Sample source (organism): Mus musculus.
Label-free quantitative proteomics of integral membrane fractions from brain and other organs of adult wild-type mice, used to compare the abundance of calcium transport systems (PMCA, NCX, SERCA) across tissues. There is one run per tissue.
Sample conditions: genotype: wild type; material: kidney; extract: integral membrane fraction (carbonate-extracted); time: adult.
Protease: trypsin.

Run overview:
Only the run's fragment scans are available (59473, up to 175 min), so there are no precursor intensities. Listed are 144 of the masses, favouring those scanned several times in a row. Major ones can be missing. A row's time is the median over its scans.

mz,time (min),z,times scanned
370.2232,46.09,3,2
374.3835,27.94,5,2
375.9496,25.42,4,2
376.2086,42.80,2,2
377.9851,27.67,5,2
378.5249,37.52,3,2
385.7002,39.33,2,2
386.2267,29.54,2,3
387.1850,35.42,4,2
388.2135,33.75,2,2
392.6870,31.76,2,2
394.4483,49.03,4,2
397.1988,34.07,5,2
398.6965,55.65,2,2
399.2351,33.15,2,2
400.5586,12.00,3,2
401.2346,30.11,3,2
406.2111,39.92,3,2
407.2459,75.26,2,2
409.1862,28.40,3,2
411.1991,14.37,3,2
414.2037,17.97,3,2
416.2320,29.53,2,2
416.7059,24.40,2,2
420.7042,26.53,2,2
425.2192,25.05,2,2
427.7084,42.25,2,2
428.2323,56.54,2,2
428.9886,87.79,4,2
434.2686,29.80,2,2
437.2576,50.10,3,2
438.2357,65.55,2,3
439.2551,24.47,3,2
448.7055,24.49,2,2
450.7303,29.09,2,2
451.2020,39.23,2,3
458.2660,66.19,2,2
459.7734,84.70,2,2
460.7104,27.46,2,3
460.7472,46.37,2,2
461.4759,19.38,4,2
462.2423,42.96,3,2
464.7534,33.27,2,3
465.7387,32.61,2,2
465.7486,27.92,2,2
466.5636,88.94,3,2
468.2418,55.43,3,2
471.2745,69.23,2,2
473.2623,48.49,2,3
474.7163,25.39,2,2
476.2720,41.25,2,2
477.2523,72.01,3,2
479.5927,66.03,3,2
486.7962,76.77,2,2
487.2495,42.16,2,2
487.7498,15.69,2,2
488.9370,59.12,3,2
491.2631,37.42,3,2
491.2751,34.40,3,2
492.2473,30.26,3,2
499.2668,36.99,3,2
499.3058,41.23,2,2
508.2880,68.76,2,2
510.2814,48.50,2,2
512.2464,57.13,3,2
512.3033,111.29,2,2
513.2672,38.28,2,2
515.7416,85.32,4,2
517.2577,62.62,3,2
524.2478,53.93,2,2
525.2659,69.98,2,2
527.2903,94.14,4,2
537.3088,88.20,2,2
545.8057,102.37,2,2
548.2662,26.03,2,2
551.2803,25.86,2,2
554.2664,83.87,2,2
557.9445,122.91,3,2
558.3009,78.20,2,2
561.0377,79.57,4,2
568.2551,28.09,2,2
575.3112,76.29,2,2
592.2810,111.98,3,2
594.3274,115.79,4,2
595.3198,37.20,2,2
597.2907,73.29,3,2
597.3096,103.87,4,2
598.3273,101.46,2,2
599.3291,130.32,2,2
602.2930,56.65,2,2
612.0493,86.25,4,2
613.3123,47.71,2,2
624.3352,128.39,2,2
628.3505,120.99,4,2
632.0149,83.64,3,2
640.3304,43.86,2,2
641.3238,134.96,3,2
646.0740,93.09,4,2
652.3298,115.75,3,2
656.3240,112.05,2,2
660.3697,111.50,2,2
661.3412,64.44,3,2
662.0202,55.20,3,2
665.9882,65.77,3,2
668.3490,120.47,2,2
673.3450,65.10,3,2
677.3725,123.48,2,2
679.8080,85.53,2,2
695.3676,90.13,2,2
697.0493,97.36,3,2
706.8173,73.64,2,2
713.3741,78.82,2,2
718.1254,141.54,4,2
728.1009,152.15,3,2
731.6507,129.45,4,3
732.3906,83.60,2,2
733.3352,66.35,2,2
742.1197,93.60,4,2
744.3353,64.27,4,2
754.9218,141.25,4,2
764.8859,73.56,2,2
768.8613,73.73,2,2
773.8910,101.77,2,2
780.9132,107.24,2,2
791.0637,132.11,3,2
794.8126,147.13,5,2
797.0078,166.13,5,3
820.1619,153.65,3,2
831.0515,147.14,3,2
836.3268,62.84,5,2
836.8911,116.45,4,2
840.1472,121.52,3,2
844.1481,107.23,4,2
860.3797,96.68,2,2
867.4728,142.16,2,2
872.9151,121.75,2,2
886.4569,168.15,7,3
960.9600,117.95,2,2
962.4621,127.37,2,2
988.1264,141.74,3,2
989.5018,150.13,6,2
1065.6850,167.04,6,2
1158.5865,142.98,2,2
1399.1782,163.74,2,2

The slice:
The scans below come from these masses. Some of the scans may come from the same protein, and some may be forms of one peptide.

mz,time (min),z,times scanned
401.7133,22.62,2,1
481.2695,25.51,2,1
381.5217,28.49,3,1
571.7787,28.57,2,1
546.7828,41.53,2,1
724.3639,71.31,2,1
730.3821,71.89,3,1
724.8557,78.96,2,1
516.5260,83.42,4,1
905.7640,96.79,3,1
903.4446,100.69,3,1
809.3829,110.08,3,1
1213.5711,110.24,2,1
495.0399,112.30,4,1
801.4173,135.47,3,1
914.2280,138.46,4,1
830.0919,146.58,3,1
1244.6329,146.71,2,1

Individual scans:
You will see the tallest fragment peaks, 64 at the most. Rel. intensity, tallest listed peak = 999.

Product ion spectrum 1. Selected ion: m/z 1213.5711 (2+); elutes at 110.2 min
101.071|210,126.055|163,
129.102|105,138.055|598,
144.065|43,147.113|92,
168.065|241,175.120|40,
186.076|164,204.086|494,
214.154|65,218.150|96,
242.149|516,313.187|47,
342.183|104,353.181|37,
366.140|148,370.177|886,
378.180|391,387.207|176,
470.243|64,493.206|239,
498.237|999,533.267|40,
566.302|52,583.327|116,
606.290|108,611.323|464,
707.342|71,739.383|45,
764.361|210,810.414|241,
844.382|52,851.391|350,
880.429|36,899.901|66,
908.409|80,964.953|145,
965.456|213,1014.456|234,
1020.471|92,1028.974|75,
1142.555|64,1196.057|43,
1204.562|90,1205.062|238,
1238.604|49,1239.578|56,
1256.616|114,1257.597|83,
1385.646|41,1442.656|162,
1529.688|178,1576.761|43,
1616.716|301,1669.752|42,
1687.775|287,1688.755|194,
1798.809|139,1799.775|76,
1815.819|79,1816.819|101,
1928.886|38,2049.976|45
Labelled peaks:
ion	m/z
immonium Q	101.071
y1-H2O	129.102
y1	147.113
internal LQ-CO	214.154
y2	218.150
internal LQ	242.149
internal IQA	313.187
a3	342.183
b3	370.177
y3	378.180
a4	470.243
y4	493.206
b4	498.237
a5	583.327
y5	606.290
b5	611.323
y6	707.342
b6	739.383
y7	764.361
b7	810.414
y16++	844.382
y8	851.391
b8-NH3	880.429
y17-NH3++	899.901
y17++	908.409
y18++	964.953
y18++ 13C	965.456
y9	1014.456
y19-NH3++	1020.471
y19++	1028.974
y10	1142.555
parent-H2O++	1204.562
parent-NH3++	1205.062
y11-NH3	1239.578
y12	1385.646
y13	1442.656
y14	1529.688
y15	1616.716
y16-H2O	1669.752
y16	1687.775
y17-NH3	1798.809
y17	1815.819
y17 13C	1816.819
y18	1928.886
Peptide call: C[Pyro-carbamidomethyl]LLQIQASSGENKYSGTLDC[Carbamidomethyl]AK
How sure: 0.70
Next best: none

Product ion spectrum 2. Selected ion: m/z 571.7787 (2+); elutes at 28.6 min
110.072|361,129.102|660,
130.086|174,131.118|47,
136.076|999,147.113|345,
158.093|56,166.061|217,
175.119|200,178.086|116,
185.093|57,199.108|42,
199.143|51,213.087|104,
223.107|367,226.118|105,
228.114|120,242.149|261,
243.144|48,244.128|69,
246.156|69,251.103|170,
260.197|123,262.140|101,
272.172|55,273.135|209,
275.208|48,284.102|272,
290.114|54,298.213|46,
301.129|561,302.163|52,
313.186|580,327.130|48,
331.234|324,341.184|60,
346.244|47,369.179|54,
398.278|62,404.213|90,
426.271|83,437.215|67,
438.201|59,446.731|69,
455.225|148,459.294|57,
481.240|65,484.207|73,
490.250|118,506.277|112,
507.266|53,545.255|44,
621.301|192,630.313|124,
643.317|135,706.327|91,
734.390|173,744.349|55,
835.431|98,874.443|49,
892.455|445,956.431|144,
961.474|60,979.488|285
Labelled peaks:
ion	m/z
y1-H2O	129.102
y1-NH3	130.086
immonium Y	136.076
y1	147.113
a2	223.107
b2	251.103
y2	275.208
b3-H2O	290.114
y3	346.244
y8++	446.731
y9-H2O++	481.240
y9++	490.250
y4	506.277
y5	621.301
y6	734.390
y7	835.431
y8-H2O	874.443
y8	892.455
y9-H2O	961.474
y9	979.488
Peptide call: YSGTLDC[Carbamidomethyl]AKK
How sure: 0.99
Next best: none

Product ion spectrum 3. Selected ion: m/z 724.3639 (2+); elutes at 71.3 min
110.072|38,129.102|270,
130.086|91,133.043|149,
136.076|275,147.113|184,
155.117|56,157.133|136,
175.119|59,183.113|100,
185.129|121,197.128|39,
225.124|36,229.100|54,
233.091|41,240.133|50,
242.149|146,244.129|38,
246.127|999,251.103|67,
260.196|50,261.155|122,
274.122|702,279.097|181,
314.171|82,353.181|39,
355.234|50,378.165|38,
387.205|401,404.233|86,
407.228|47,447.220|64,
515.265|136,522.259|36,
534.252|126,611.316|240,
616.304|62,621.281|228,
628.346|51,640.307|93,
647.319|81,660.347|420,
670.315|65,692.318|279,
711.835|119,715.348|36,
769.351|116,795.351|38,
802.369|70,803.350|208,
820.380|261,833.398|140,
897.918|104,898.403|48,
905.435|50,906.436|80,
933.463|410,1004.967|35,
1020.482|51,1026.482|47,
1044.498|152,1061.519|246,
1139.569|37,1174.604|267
Labelled peaks:
ion	m/z
y1-H2O	129.102
y1-NH3	130.086
a1	133.043
y1	147.113
internal LQ	242.149
y2-NH3	244.129
a2	246.127
y2	261.155
b2	274.122
internal LLQ	355.234
b3	387.205
y4	447.220
b4	515.265
y10-H2O++	522.259
y5	534.252
b5-NH3	611.316
y6	621.281
b5	628.346
y7	692.318
y8-H2O	802.369
y8-NH3	803.350
y8	820.380
y9	933.463
y10-NH3	1044.498
y10	1061.519
y11	1174.604
Peptide call: C[Carbamidomethyl]LLQIQASSGENK
How sure: 0.99
Next best: none

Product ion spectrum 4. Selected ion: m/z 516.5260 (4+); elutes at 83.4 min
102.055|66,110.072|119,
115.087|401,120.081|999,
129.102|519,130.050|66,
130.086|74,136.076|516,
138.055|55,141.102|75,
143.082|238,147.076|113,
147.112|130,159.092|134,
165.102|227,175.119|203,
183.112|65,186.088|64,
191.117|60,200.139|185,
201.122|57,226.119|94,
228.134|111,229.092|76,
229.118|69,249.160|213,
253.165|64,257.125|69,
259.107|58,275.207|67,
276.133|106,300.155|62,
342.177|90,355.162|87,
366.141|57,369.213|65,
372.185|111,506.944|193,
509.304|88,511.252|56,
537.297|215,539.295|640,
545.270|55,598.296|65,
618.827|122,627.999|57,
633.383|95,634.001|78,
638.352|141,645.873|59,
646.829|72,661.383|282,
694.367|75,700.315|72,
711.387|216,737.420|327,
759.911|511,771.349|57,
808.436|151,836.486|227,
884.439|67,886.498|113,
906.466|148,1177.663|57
Labelled peaks:
ion	m/z
immonium F	120.081
immonium Y	136.076
y1	175.119
b2-NH3	259.107
b2	276.133
y13+++	506.944
y9++	537.297
y14+++	539.295
b5	545.270
y10++	618.827
y12++	711.387
y13++	759.911
y14++	808.436
Peptide call: FQTAPPGKYPNGFRDVLR
How sure: 0.90
Next best: none
Probable co-eluting peptide: AANLNNLVVEAYKK (3+, m/z 516.29): b2 143.082, y1 147.112, b3 257.125, y2 275.207, b6 598.296, y5 638.352, y6 737.420, y7 836.486, y10 1177.663

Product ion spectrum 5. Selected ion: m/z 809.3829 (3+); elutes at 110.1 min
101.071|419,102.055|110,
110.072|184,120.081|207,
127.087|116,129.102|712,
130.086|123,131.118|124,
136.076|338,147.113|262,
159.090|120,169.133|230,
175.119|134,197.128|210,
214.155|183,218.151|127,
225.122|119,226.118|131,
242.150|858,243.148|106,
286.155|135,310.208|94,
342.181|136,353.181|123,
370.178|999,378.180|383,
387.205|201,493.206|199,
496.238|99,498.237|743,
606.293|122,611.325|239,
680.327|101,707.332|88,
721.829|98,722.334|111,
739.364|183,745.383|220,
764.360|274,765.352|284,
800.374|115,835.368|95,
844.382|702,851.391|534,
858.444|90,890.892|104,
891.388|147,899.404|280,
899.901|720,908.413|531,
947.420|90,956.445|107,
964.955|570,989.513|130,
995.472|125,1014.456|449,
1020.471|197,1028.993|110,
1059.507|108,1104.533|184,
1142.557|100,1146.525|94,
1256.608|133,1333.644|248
Labelled peaks:
ion	m/z
immonium Q	101.071
immonium E	102.055
y1-H2O	129.102
y1-NH3	130.086
immonium Y	136.076
y1	147.113
internal LQ-CO	214.155
y2	218.151
internal LQ	242.150
a3	342.181
b3	370.178
y3	378.180
y4	493.206
b4	498.237
y5	606.293
b5	611.325
y6	707.332
y13++	721.829
y13++ 13C	722.334
y7	764.360
y14++	765.352
y16-H2O++	835.368
y16++	844.382
y8	851.391
y17-H2O++	899.404
y17-NH3++	899.901
y17++	908.413
y18-NH3++	956.445
y18++	964.955
y9	1014.456
y19-NH3++	1020.471
y19++	1028.993
y10	1142.557
y11	1256.608
Peptide call: C[Pyro-carbamidomethyl]LLQIQASSGENKYSGTLDC[Carbamidomethyl]AK
How sure: 0.70
Next best: none

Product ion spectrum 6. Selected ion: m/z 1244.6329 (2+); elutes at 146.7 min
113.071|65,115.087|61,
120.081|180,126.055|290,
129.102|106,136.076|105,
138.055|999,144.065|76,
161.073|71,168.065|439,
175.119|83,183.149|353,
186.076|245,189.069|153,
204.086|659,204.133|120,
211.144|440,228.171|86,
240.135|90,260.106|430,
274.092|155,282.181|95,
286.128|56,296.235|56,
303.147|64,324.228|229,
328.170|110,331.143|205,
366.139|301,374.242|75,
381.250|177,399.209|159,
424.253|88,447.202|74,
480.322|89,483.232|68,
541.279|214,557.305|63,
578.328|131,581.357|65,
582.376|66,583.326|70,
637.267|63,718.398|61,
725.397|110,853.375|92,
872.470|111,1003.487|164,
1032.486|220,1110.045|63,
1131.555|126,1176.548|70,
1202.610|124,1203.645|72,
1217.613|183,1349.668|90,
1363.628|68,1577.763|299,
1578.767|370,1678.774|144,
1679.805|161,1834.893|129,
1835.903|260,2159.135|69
Labelled peaks:
ion	m/z
immonium F	120.081
y1-H2O	129.102
a2	161.073
b2	189.069
y2	204.133
internal AAP	240.135
b3	260.106
internal API	282.181
a4	303.147
internal PII	324.228
b4	331.143
y4	374.242
internal PIIG	381.250
internal PMFA	447.202
b6	541.279
y6	578.328
y7	725.397
y8	872.470
y9	1032.486
y10	1131.555
y11	1202.610
y12	1349.668
y14	1577.763
y14 13C	1578.767
y17	1834.893
y17 13C	1835.903
Peptide call: GMAAPIIGVTPMFAVC[Carbamidomethyl]FFGFGLGK
How sure: 0.99
Next best: none

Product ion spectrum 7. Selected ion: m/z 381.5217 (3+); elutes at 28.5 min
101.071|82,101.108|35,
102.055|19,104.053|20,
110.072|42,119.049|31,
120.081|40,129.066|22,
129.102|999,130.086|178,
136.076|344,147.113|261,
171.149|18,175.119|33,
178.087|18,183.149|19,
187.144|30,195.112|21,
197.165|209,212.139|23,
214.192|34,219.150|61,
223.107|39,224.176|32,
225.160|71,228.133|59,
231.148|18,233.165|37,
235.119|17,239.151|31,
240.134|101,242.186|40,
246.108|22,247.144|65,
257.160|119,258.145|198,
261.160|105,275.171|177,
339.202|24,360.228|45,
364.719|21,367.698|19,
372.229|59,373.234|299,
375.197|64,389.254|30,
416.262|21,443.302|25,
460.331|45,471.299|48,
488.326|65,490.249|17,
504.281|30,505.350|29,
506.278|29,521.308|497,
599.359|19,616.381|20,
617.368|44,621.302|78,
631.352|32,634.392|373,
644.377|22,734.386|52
Same neutral mass as scan 2, at another charge and at about the same time. Recurring here: scan 2's y1, y4, y5, y6 and y9++.
Labelled peaks:
ion	m/z
immonium K	101.108
y1-H2O	129.102
y1-NH3	130.086
immonium Y	136.076
y1	147.113
a2	223.107
y6++	367.698
y9++	490.249
y4	506.278
y5	621.302
y6	734.386
Peptide call: YSGTLDC[Carbamidomethyl]AKK
How sure: 0.99
Next best: none

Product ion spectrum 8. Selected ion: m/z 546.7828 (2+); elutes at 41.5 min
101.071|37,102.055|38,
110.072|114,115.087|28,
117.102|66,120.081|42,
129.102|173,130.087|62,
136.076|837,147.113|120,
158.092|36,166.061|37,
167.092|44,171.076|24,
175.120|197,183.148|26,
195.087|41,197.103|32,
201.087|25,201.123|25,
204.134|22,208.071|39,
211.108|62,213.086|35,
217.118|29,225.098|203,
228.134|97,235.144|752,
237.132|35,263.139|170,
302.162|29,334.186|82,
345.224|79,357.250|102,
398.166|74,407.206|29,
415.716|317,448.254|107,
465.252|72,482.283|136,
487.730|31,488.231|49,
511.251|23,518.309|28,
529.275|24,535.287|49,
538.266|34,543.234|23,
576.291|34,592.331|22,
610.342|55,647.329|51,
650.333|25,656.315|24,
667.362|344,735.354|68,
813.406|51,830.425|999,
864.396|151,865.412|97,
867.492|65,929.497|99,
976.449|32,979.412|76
Labelled peaks:
ion	m/z
immonium Q	101.071
immonium H	110.072
immonium Y	136.076
y1-NH3	158.092
internal HG-CO	167.092
y1	175.120
internal HG	195.087
a2	235.144
b2	263.139
y6++	334.186
y3	345.224
y7-NH3++	407.206
y7++	415.716
y8++	465.252
y4	482.283
parent-NH3++	538.266
y5	610.342
y6-NH3	650.333
y6	667.362
y7-NH3	813.406
y7	830.425
y8	929.497
Peptide call: YVYGQHGIR
How sure: 0.99
Next best: none

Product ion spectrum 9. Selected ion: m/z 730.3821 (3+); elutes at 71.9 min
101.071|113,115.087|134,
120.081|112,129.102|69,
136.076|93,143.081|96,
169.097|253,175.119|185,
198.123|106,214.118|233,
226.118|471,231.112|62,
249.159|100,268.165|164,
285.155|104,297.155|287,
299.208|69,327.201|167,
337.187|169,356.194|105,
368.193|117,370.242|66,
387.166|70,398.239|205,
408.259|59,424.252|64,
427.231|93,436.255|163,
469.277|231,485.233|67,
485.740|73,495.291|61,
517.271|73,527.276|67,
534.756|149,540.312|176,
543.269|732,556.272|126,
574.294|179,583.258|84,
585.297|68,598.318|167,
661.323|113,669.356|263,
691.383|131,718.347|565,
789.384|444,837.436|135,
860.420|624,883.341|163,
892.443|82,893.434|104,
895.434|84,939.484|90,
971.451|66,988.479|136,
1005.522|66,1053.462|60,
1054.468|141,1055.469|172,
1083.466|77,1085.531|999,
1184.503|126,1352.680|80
Labelled peaks:
ion	m/z
immonium Q	101.071
a2	115.087
b2	143.081
internal PA	169.097
y1	175.119
internal PQ-CO	198.123
b3	214.118
internal PQ	226.118
internal PAV	268.165
internal PQA	297.155
a4	299.208
b4	327.201
internal PAPA	337.187
internal PQAA	368.193
a5	370.242
b5	398.239
internal PAPAV	436.255
b6	469.277
y11-H2O++	485.740
y5	517.271
y12-NH3++	534.756
b7	540.312
y12++	543.269
y6	574.294
y7	661.323
b8	669.356
y8	718.347
y9	789.384
y10	860.420
y11-NH3	971.451
y11	988.479
y12	1085.531
y15	1352.680
Peptide call: AAALAAAEPAPAVPQAAGSGGPTSR
How sure: 0.99
Next best: none

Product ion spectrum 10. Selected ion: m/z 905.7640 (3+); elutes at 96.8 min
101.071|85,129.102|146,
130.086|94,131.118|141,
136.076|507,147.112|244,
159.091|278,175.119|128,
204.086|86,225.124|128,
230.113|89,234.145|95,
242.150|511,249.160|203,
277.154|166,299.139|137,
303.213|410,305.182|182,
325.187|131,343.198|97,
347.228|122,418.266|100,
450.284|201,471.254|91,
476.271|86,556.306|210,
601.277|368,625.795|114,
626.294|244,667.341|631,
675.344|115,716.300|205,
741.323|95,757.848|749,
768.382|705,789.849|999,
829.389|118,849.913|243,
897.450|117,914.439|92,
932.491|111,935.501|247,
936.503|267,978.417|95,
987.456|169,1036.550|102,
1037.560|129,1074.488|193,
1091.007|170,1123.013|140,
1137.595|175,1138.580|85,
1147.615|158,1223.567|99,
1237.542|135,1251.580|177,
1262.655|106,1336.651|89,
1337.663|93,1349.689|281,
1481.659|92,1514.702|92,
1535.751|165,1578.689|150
Labelled peaks:
ion	m/z
immonium Q	101.071
y1-H2O	129.102
y1-NH3	130.086
immonium Y	136.076
y1	147.112
b2-NH3	225.124
internal QT	230.113
b2	242.150
y2	303.213
b3-H2O	325.187
b3	343.198
y3	450.284
b4	471.254
y4	601.277
y5	716.300
y12++	741.323
y13-CH4SO++	757.848
y13++	789.849
y6	829.389
y8	987.456
y9	1074.488
y20++	1123.013
b11	1137.595
y10	1237.542
y12	1481.659
y13-CH4SO	1514.702
y13	1578.689
Peptide call: LQTQPPSLSGQPPM[Oxidation]YSGTLDC[Trioxidation]FRK
How sure: 0.65
Next best: LQTQPPSLSGQPP[Oxidation]MYSGTLDC[Trioxidation]FRK - 0.20
Same sequence; the site is what is uncertain.

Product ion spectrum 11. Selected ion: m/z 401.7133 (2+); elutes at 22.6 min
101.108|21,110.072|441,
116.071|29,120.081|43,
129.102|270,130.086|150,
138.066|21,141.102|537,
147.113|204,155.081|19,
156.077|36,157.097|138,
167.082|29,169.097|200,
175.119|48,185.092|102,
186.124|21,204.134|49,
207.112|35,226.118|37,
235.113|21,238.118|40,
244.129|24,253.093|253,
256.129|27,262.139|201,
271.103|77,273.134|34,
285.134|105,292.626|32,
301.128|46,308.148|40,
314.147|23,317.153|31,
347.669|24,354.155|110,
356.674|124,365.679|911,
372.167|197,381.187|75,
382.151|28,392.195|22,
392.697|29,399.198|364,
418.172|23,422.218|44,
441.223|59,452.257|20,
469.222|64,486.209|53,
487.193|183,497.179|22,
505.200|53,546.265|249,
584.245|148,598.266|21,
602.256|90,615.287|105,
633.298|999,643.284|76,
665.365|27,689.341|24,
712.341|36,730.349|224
Labelled peaks:
ion	m/z
immonium K	101.108
immonium H	110.072
y1-H2O	129.102
y1-NH3	130.086
y1	147.113
y2-H2O	186.124
y2	204.134
a2	273.134
b2	301.128
b3-H2O	354.155
b3	372.167
b4	486.209
y6	665.365
Peptide call: HYANIGK
How sure: 0.99
Next best: none

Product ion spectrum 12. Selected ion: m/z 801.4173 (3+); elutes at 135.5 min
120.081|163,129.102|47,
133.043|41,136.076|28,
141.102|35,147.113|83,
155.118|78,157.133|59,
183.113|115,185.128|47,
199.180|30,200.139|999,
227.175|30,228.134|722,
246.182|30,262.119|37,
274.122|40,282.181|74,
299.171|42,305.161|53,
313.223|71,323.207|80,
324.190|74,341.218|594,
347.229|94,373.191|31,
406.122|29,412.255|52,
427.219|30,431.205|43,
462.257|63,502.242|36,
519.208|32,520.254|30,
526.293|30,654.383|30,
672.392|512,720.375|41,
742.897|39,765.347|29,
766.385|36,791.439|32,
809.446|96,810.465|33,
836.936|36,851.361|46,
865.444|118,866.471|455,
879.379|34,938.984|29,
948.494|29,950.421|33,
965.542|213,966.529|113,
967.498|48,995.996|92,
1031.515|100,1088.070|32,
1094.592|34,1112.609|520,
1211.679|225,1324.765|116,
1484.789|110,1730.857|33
Labelled peaks:
ion	m/z
immonium F	120.081
y1-H2O	129.102
immonium C(cam)	133.043
y1	147.113
internal LA-CO	157.133
internal LA	185.128
internal LL-CO	199.180
a2	200.139
internal LL	227.175
b2	228.134
y2	246.182
internal GGF	262.119
internal C[Carbamidomethyl]L	274.122
internal LAGG	299.171
a3	313.223
b3-H2O	323.207
b3-NH3	324.190
b3	341.218
y3	347.229
internal C[Carbamidomethyl]LV	373.191
internal GGMC[Carbamidomethyl]	406.122
b4	412.255
internal PLDT	427.219
y4	462.257
b6	526.293
y6-H2O	654.383
y6	672.392
y13++	742.897
y7-H2O	791.439
y7	809.446
y15++	836.936
y16++	865.444
y8	866.471
y17++	938.984
y9	965.542
y18++	967.498
y19++	995.996
y20++	1031.515
y21++	1088.070
y10-H2O	1094.592
y10	1112.609
y11	1211.679
y12	1324.765
y13	1484.789
b17	1730.857
Peptide call: NLLAGGFGGMC[Carbamidomethyl]LVFVGHPLDTVK
How sure: 0.99
Next best: none

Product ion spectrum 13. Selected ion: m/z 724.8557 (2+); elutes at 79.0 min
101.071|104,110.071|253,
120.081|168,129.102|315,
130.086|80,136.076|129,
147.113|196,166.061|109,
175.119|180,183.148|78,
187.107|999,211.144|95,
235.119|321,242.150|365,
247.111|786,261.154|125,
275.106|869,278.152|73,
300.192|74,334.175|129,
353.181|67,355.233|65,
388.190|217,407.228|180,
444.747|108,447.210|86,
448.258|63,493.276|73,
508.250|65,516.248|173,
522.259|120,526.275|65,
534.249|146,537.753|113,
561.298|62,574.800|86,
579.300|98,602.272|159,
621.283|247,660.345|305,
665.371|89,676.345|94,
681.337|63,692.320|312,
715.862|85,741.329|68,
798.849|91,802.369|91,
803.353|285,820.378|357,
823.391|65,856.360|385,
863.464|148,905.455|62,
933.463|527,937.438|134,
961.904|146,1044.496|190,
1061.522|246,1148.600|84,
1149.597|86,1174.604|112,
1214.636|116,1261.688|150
Labelled peaks: no ion series assigned
Peptide call: none found

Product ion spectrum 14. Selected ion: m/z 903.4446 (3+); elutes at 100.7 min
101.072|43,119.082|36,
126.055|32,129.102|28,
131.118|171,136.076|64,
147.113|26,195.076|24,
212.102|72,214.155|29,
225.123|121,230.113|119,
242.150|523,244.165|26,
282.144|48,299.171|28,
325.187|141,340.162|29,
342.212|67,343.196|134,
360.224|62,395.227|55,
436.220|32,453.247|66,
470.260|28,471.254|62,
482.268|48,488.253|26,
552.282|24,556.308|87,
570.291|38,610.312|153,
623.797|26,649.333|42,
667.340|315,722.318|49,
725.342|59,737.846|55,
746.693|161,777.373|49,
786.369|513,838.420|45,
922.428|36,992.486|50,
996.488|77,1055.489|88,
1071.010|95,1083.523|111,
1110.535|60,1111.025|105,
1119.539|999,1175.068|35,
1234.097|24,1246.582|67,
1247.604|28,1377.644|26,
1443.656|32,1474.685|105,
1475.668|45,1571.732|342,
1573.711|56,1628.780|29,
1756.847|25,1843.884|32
Labelled peaks:
ion	m/z
immonium Q	101.072
y1-H2O	129.102
immonium Y	136.076
y1	147.113
internal QT-H2O	212.102
a2	214.155
b2-NH3	225.123
internal QT	230.113
b2	242.150
internal PPS	282.144
b3-H2O	325.187
b3	343.196
internal PPSL	395.227
b4-H2O	453.247
b4	471.254
internal PSLSGQ	570.291
y4	610.312
y10++	623.797
y5	725.342
y12++	737.846
y13-H2O++	777.373
y13++	786.369
y6	838.420
y16++	922.428
b10-NH3	992.486
y8	996.488
y19++	1071.010
y9	1083.523
y20-H2O++	1110.535
y20-NH3++	1111.025
y20++	1119.539
y21-NH3++	1175.068
y22++	1234.097
y10	1246.582
y11	1377.644
y12	1474.685
y13	1571.732
Peptide call: LQTQPPSLSGQPPMYSGTLDC[Carbamidomethyl]FRK
How sure: 0.99
Next best: none

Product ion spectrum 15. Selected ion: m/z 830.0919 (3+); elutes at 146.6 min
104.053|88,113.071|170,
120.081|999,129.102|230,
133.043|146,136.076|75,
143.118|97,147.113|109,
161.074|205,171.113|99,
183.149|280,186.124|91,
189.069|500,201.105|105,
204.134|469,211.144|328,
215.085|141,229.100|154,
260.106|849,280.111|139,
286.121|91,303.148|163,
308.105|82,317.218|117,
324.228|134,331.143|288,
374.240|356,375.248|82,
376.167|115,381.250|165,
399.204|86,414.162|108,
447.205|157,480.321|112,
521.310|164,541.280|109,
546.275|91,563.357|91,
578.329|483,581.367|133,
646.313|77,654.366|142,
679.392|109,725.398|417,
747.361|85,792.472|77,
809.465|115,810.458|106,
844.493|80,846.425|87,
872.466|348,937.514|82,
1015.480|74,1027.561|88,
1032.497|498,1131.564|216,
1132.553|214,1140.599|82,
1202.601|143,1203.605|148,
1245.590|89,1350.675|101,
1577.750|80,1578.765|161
The same neutral mass as scan 6, in a different charge state and at about the same time. The peaks in common include scan 6's y4, y6, y7, y8, y9, y10, y11 and y14.
Labelled peaks:
ion	m/z
immonium M	104.053
immonium F	120.081
y1-H2O	129.102
immonium C(cam)	133.043
internal IG-CO	143.118
y1	147.113
a2	161.074
internal IG	171.113
internal PI-CO	183.149
y2-H2O	186.124
b2	189.069
internal PM-CO	201.105
y2	204.134
internal PI	211.144
internal PM	229.100
b3	260.106
internal C[Carbamidomethyl]F-CO	280.111
a4	303.148
internal C[Carbamidomethyl]F	308.105
y3	317.218
internal PII	324.228
b4	331.143
y4	374.240
internal PMF	376.167
internal PIIG	381.250
internal PMFA	447.205
internal PIIGV	480.321
y5	521.310
b6	541.280
internal PMFAV	546.275
y6	578.329
internal PIIGVT	581.367
b7	654.366
y7	725.398
b9	810.458
y8	872.466
y9	1032.497
y10	1131.564
y11	1202.601
y11 13C	1203.605
y14	1577.750
Peptide call: GMAAPIIGVTPMFAVC[Carbamidomethyl]FFGFGLGK
How sure: 0.99
Next best: none

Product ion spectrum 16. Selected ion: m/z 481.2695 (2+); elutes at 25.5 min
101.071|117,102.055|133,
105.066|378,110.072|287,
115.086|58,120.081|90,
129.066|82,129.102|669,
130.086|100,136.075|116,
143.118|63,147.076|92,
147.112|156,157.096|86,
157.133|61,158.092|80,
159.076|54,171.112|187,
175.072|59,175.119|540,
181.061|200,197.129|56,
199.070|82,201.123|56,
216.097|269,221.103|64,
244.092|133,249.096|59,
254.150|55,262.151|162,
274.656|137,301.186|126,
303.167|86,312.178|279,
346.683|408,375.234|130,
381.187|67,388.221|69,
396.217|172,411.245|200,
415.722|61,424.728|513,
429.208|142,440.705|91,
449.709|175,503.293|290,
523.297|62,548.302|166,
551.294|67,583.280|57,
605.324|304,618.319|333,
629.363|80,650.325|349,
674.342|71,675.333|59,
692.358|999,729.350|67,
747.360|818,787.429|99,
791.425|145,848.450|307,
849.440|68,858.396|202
Labelled peaks:
ion	m/z
immonium H	110.072
internal GV-CO	129.102
a2	143.118
internal GV	157.096
y1-NH3	158.092
b2	171.112
y1	175.119
y4++	274.656
y5++	303.167
y2	312.178
y6++	346.683
internal VSGH	381.187
y7++	396.217
y3	411.245
y8-H2O++	415.722
y8++	424.728
a6	523.297
y4	548.302
b6	551.294
y5	605.324
y6-H2O	674.342
y6-NH3	675.333
y6	692.358
y7	791.425
y8	848.450
Peptide call: LGVSGHVHR
How sure: 0.99
Next best: none

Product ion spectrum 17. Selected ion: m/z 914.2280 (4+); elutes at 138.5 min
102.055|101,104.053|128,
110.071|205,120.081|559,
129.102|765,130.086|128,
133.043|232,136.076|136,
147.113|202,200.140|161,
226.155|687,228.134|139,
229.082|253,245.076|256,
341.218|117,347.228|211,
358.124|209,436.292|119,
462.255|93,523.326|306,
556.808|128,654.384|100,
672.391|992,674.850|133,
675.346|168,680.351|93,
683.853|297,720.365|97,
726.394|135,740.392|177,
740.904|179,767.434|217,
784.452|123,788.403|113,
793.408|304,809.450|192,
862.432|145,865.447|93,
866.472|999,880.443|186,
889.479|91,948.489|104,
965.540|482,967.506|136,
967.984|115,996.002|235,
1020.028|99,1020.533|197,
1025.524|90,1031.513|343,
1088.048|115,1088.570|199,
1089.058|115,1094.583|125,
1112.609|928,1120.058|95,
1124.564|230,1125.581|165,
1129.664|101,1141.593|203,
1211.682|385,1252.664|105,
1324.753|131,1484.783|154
Relative to scan 12, this peptide measures about 1251.65 Da heavier. Shared peaks include scan 12's y10, y11, y12, y13, y16++, y19++, y20++ and y21++.
Labelled peaks:
ion	m/z
immonium E	102.055
immonium M	104.053
immonium H	110.071
immonium F	120.081
y1-H2O	129.102
y1-NH3	130.086
immonium C(cam)	133.043
y1	147.113
internal NL-CO	200.140
internal PK	226.155
internal NL	228.134
b2	229.082
internal DE	245.076
internal NLL	341.218
y3	347.228
b3	358.124
internal PKPI	436.292
y4	462.255
internal PKPIS	523.326
y10++	556.808
y6-H2O	654.384
y6	672.391
b12-H2O++	674.850
b12-NH3++	675.346
b20+++	680.351
b12++	683.853
b13++	740.392
b7	793.408
y7	809.450
b8-H2O	862.432
y16++	865.447
y8	866.472
b8	880.443
b17++	889.479
y9	965.540
y19++	996.002
b20++	1020.028
b20++ 13C	1020.533
y20++	1031.513
y21++	1088.048
y10	1112.609
b10	1124.564
y11	1211.682
b11	1252.664
y12	1324.753
y13	1484.783
Peptide call: [Acetyl]-ADEPKPISPFKNLLAGGFGGMC[Carbamidomethyl]LVFVGHPLDTVK
How sure: 0.99
Next best: none

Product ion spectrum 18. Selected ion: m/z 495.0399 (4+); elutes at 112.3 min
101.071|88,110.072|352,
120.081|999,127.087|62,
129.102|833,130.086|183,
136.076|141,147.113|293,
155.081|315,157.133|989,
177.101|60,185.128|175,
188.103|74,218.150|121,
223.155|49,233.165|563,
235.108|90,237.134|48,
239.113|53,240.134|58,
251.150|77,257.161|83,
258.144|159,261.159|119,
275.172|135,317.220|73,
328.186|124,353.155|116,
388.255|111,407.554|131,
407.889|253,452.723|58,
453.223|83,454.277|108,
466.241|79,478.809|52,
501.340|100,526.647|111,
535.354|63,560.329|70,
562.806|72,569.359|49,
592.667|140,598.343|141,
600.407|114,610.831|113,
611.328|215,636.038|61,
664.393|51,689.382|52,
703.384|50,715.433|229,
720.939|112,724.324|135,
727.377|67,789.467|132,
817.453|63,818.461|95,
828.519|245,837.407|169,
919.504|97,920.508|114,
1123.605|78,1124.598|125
Labelled peaks:
ion	m/z
immonium Q	101.071
immonium H	110.072
y1-H2O	129.102
y1-NH3	130.086
y1	147.113
a2	157.133
b2	185.128
y2-H2O	257.161
y2-NH3	258.144
y2	275.172
internal LDV	328.186
internal NTH	353.155
y3	388.255
internal LNTH	466.241
y8++	478.809
y4	501.340
y13+++	526.647
y9++	535.354
y14+++	560.329
y15+++	598.343
y5	600.407
y16+++	636.038
y11++	664.393
y6	715.433
y12++	720.939
y13++	789.467
y7	828.519
Peptide call: ALNTHIEELKLDVLLQK
How sure: 0.99
Next best: none

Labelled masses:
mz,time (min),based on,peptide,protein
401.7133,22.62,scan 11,HYANIGK,Rmdn2
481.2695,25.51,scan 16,LGVSGHVHR,Slc25a16
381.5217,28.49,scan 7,YSGTLDC[Carbamidomethyl]AKK,Slc25a20
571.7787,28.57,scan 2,YSGTLDC[Carbamidomethyl]AKK,Slc25a20
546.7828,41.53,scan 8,YVYGQHGIR,Slc25a16
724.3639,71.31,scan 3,C[Carbamidomethyl]LLQIQASSGENK,Slc25a20
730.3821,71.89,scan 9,AAALAAAEPAPAVPQAAGSGGPTSR,Slc25a16
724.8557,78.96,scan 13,unknown,-
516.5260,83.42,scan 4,FQTAPPGKYPNGFRDVLR,Slc25a20
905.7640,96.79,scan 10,LQTQPPSLSGQPPM[Oxidation]YSGTLDC[Trioxidation]FRK (site uncertain),Slc25a20
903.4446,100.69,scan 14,LQTQPPSLSGQPPMYSGTLDC[Carbamidomethyl]FRK,Slc25a20
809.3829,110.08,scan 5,C[Pyro-carbamidomethyl]LLQIQASSGENKYSGTLDC[Carbamidomethyl]AK (uncertain),"Slc25a20, if the peptide is right"
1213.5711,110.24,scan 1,C[Pyro-carbamidomethyl]LLQIQASSGENKYSGTLDC[Carbamidomethyl]AK (uncertain),"Slc25a20, if the peptide is right"
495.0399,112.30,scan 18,ALNTHIEELKLDVLLQK,Rmdn2
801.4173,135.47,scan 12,NLLAGGFGGMC[Carbamidomethyl]LVFVGHPLDTVK,Slc25a20
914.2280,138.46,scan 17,[Acetyl]-ADEPKPISPFKNLLAGGFGGMC[Carbamidomethyl]LVFVGHPLDTVK,Slc25a20
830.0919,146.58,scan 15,GMAAPIIGVTPMFAVC[Carbamidomethyl]FFGFGLGK,Slc25a20
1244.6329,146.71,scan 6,GMAAPIIGVTPMFAVC[Carbamidomethyl]FFGFGLGK,Slc25a20

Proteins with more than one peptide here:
- Scans 2, 3, 4, 6, 7, 10, 12, 14, 15 and 17: 7 peptides of Mitochondrial carnitine/acylcarnitine carrier protein (Slc25a20, Q9Z2Z6). These scans cover residues 2-35, 38-61, 74-97, 136-158 and 237-254 of its 301 residues. Scans 1 and 5 may belong here too.
- Scans 8, 9 and 16: 3 peptides of Solute carrier family 25 member 16 (Slc25a16, Q8C0K5). These scans cover residues 7-31, 125-133 and 289-297 of its 332 residues.
- Scans 11 and 18: 2 peptides of Regulator of microtubule dynamics protein 2 (Rmdn2, Q8BSE0). These scans cover residues 169-185 and 239-245 of its 410 residues.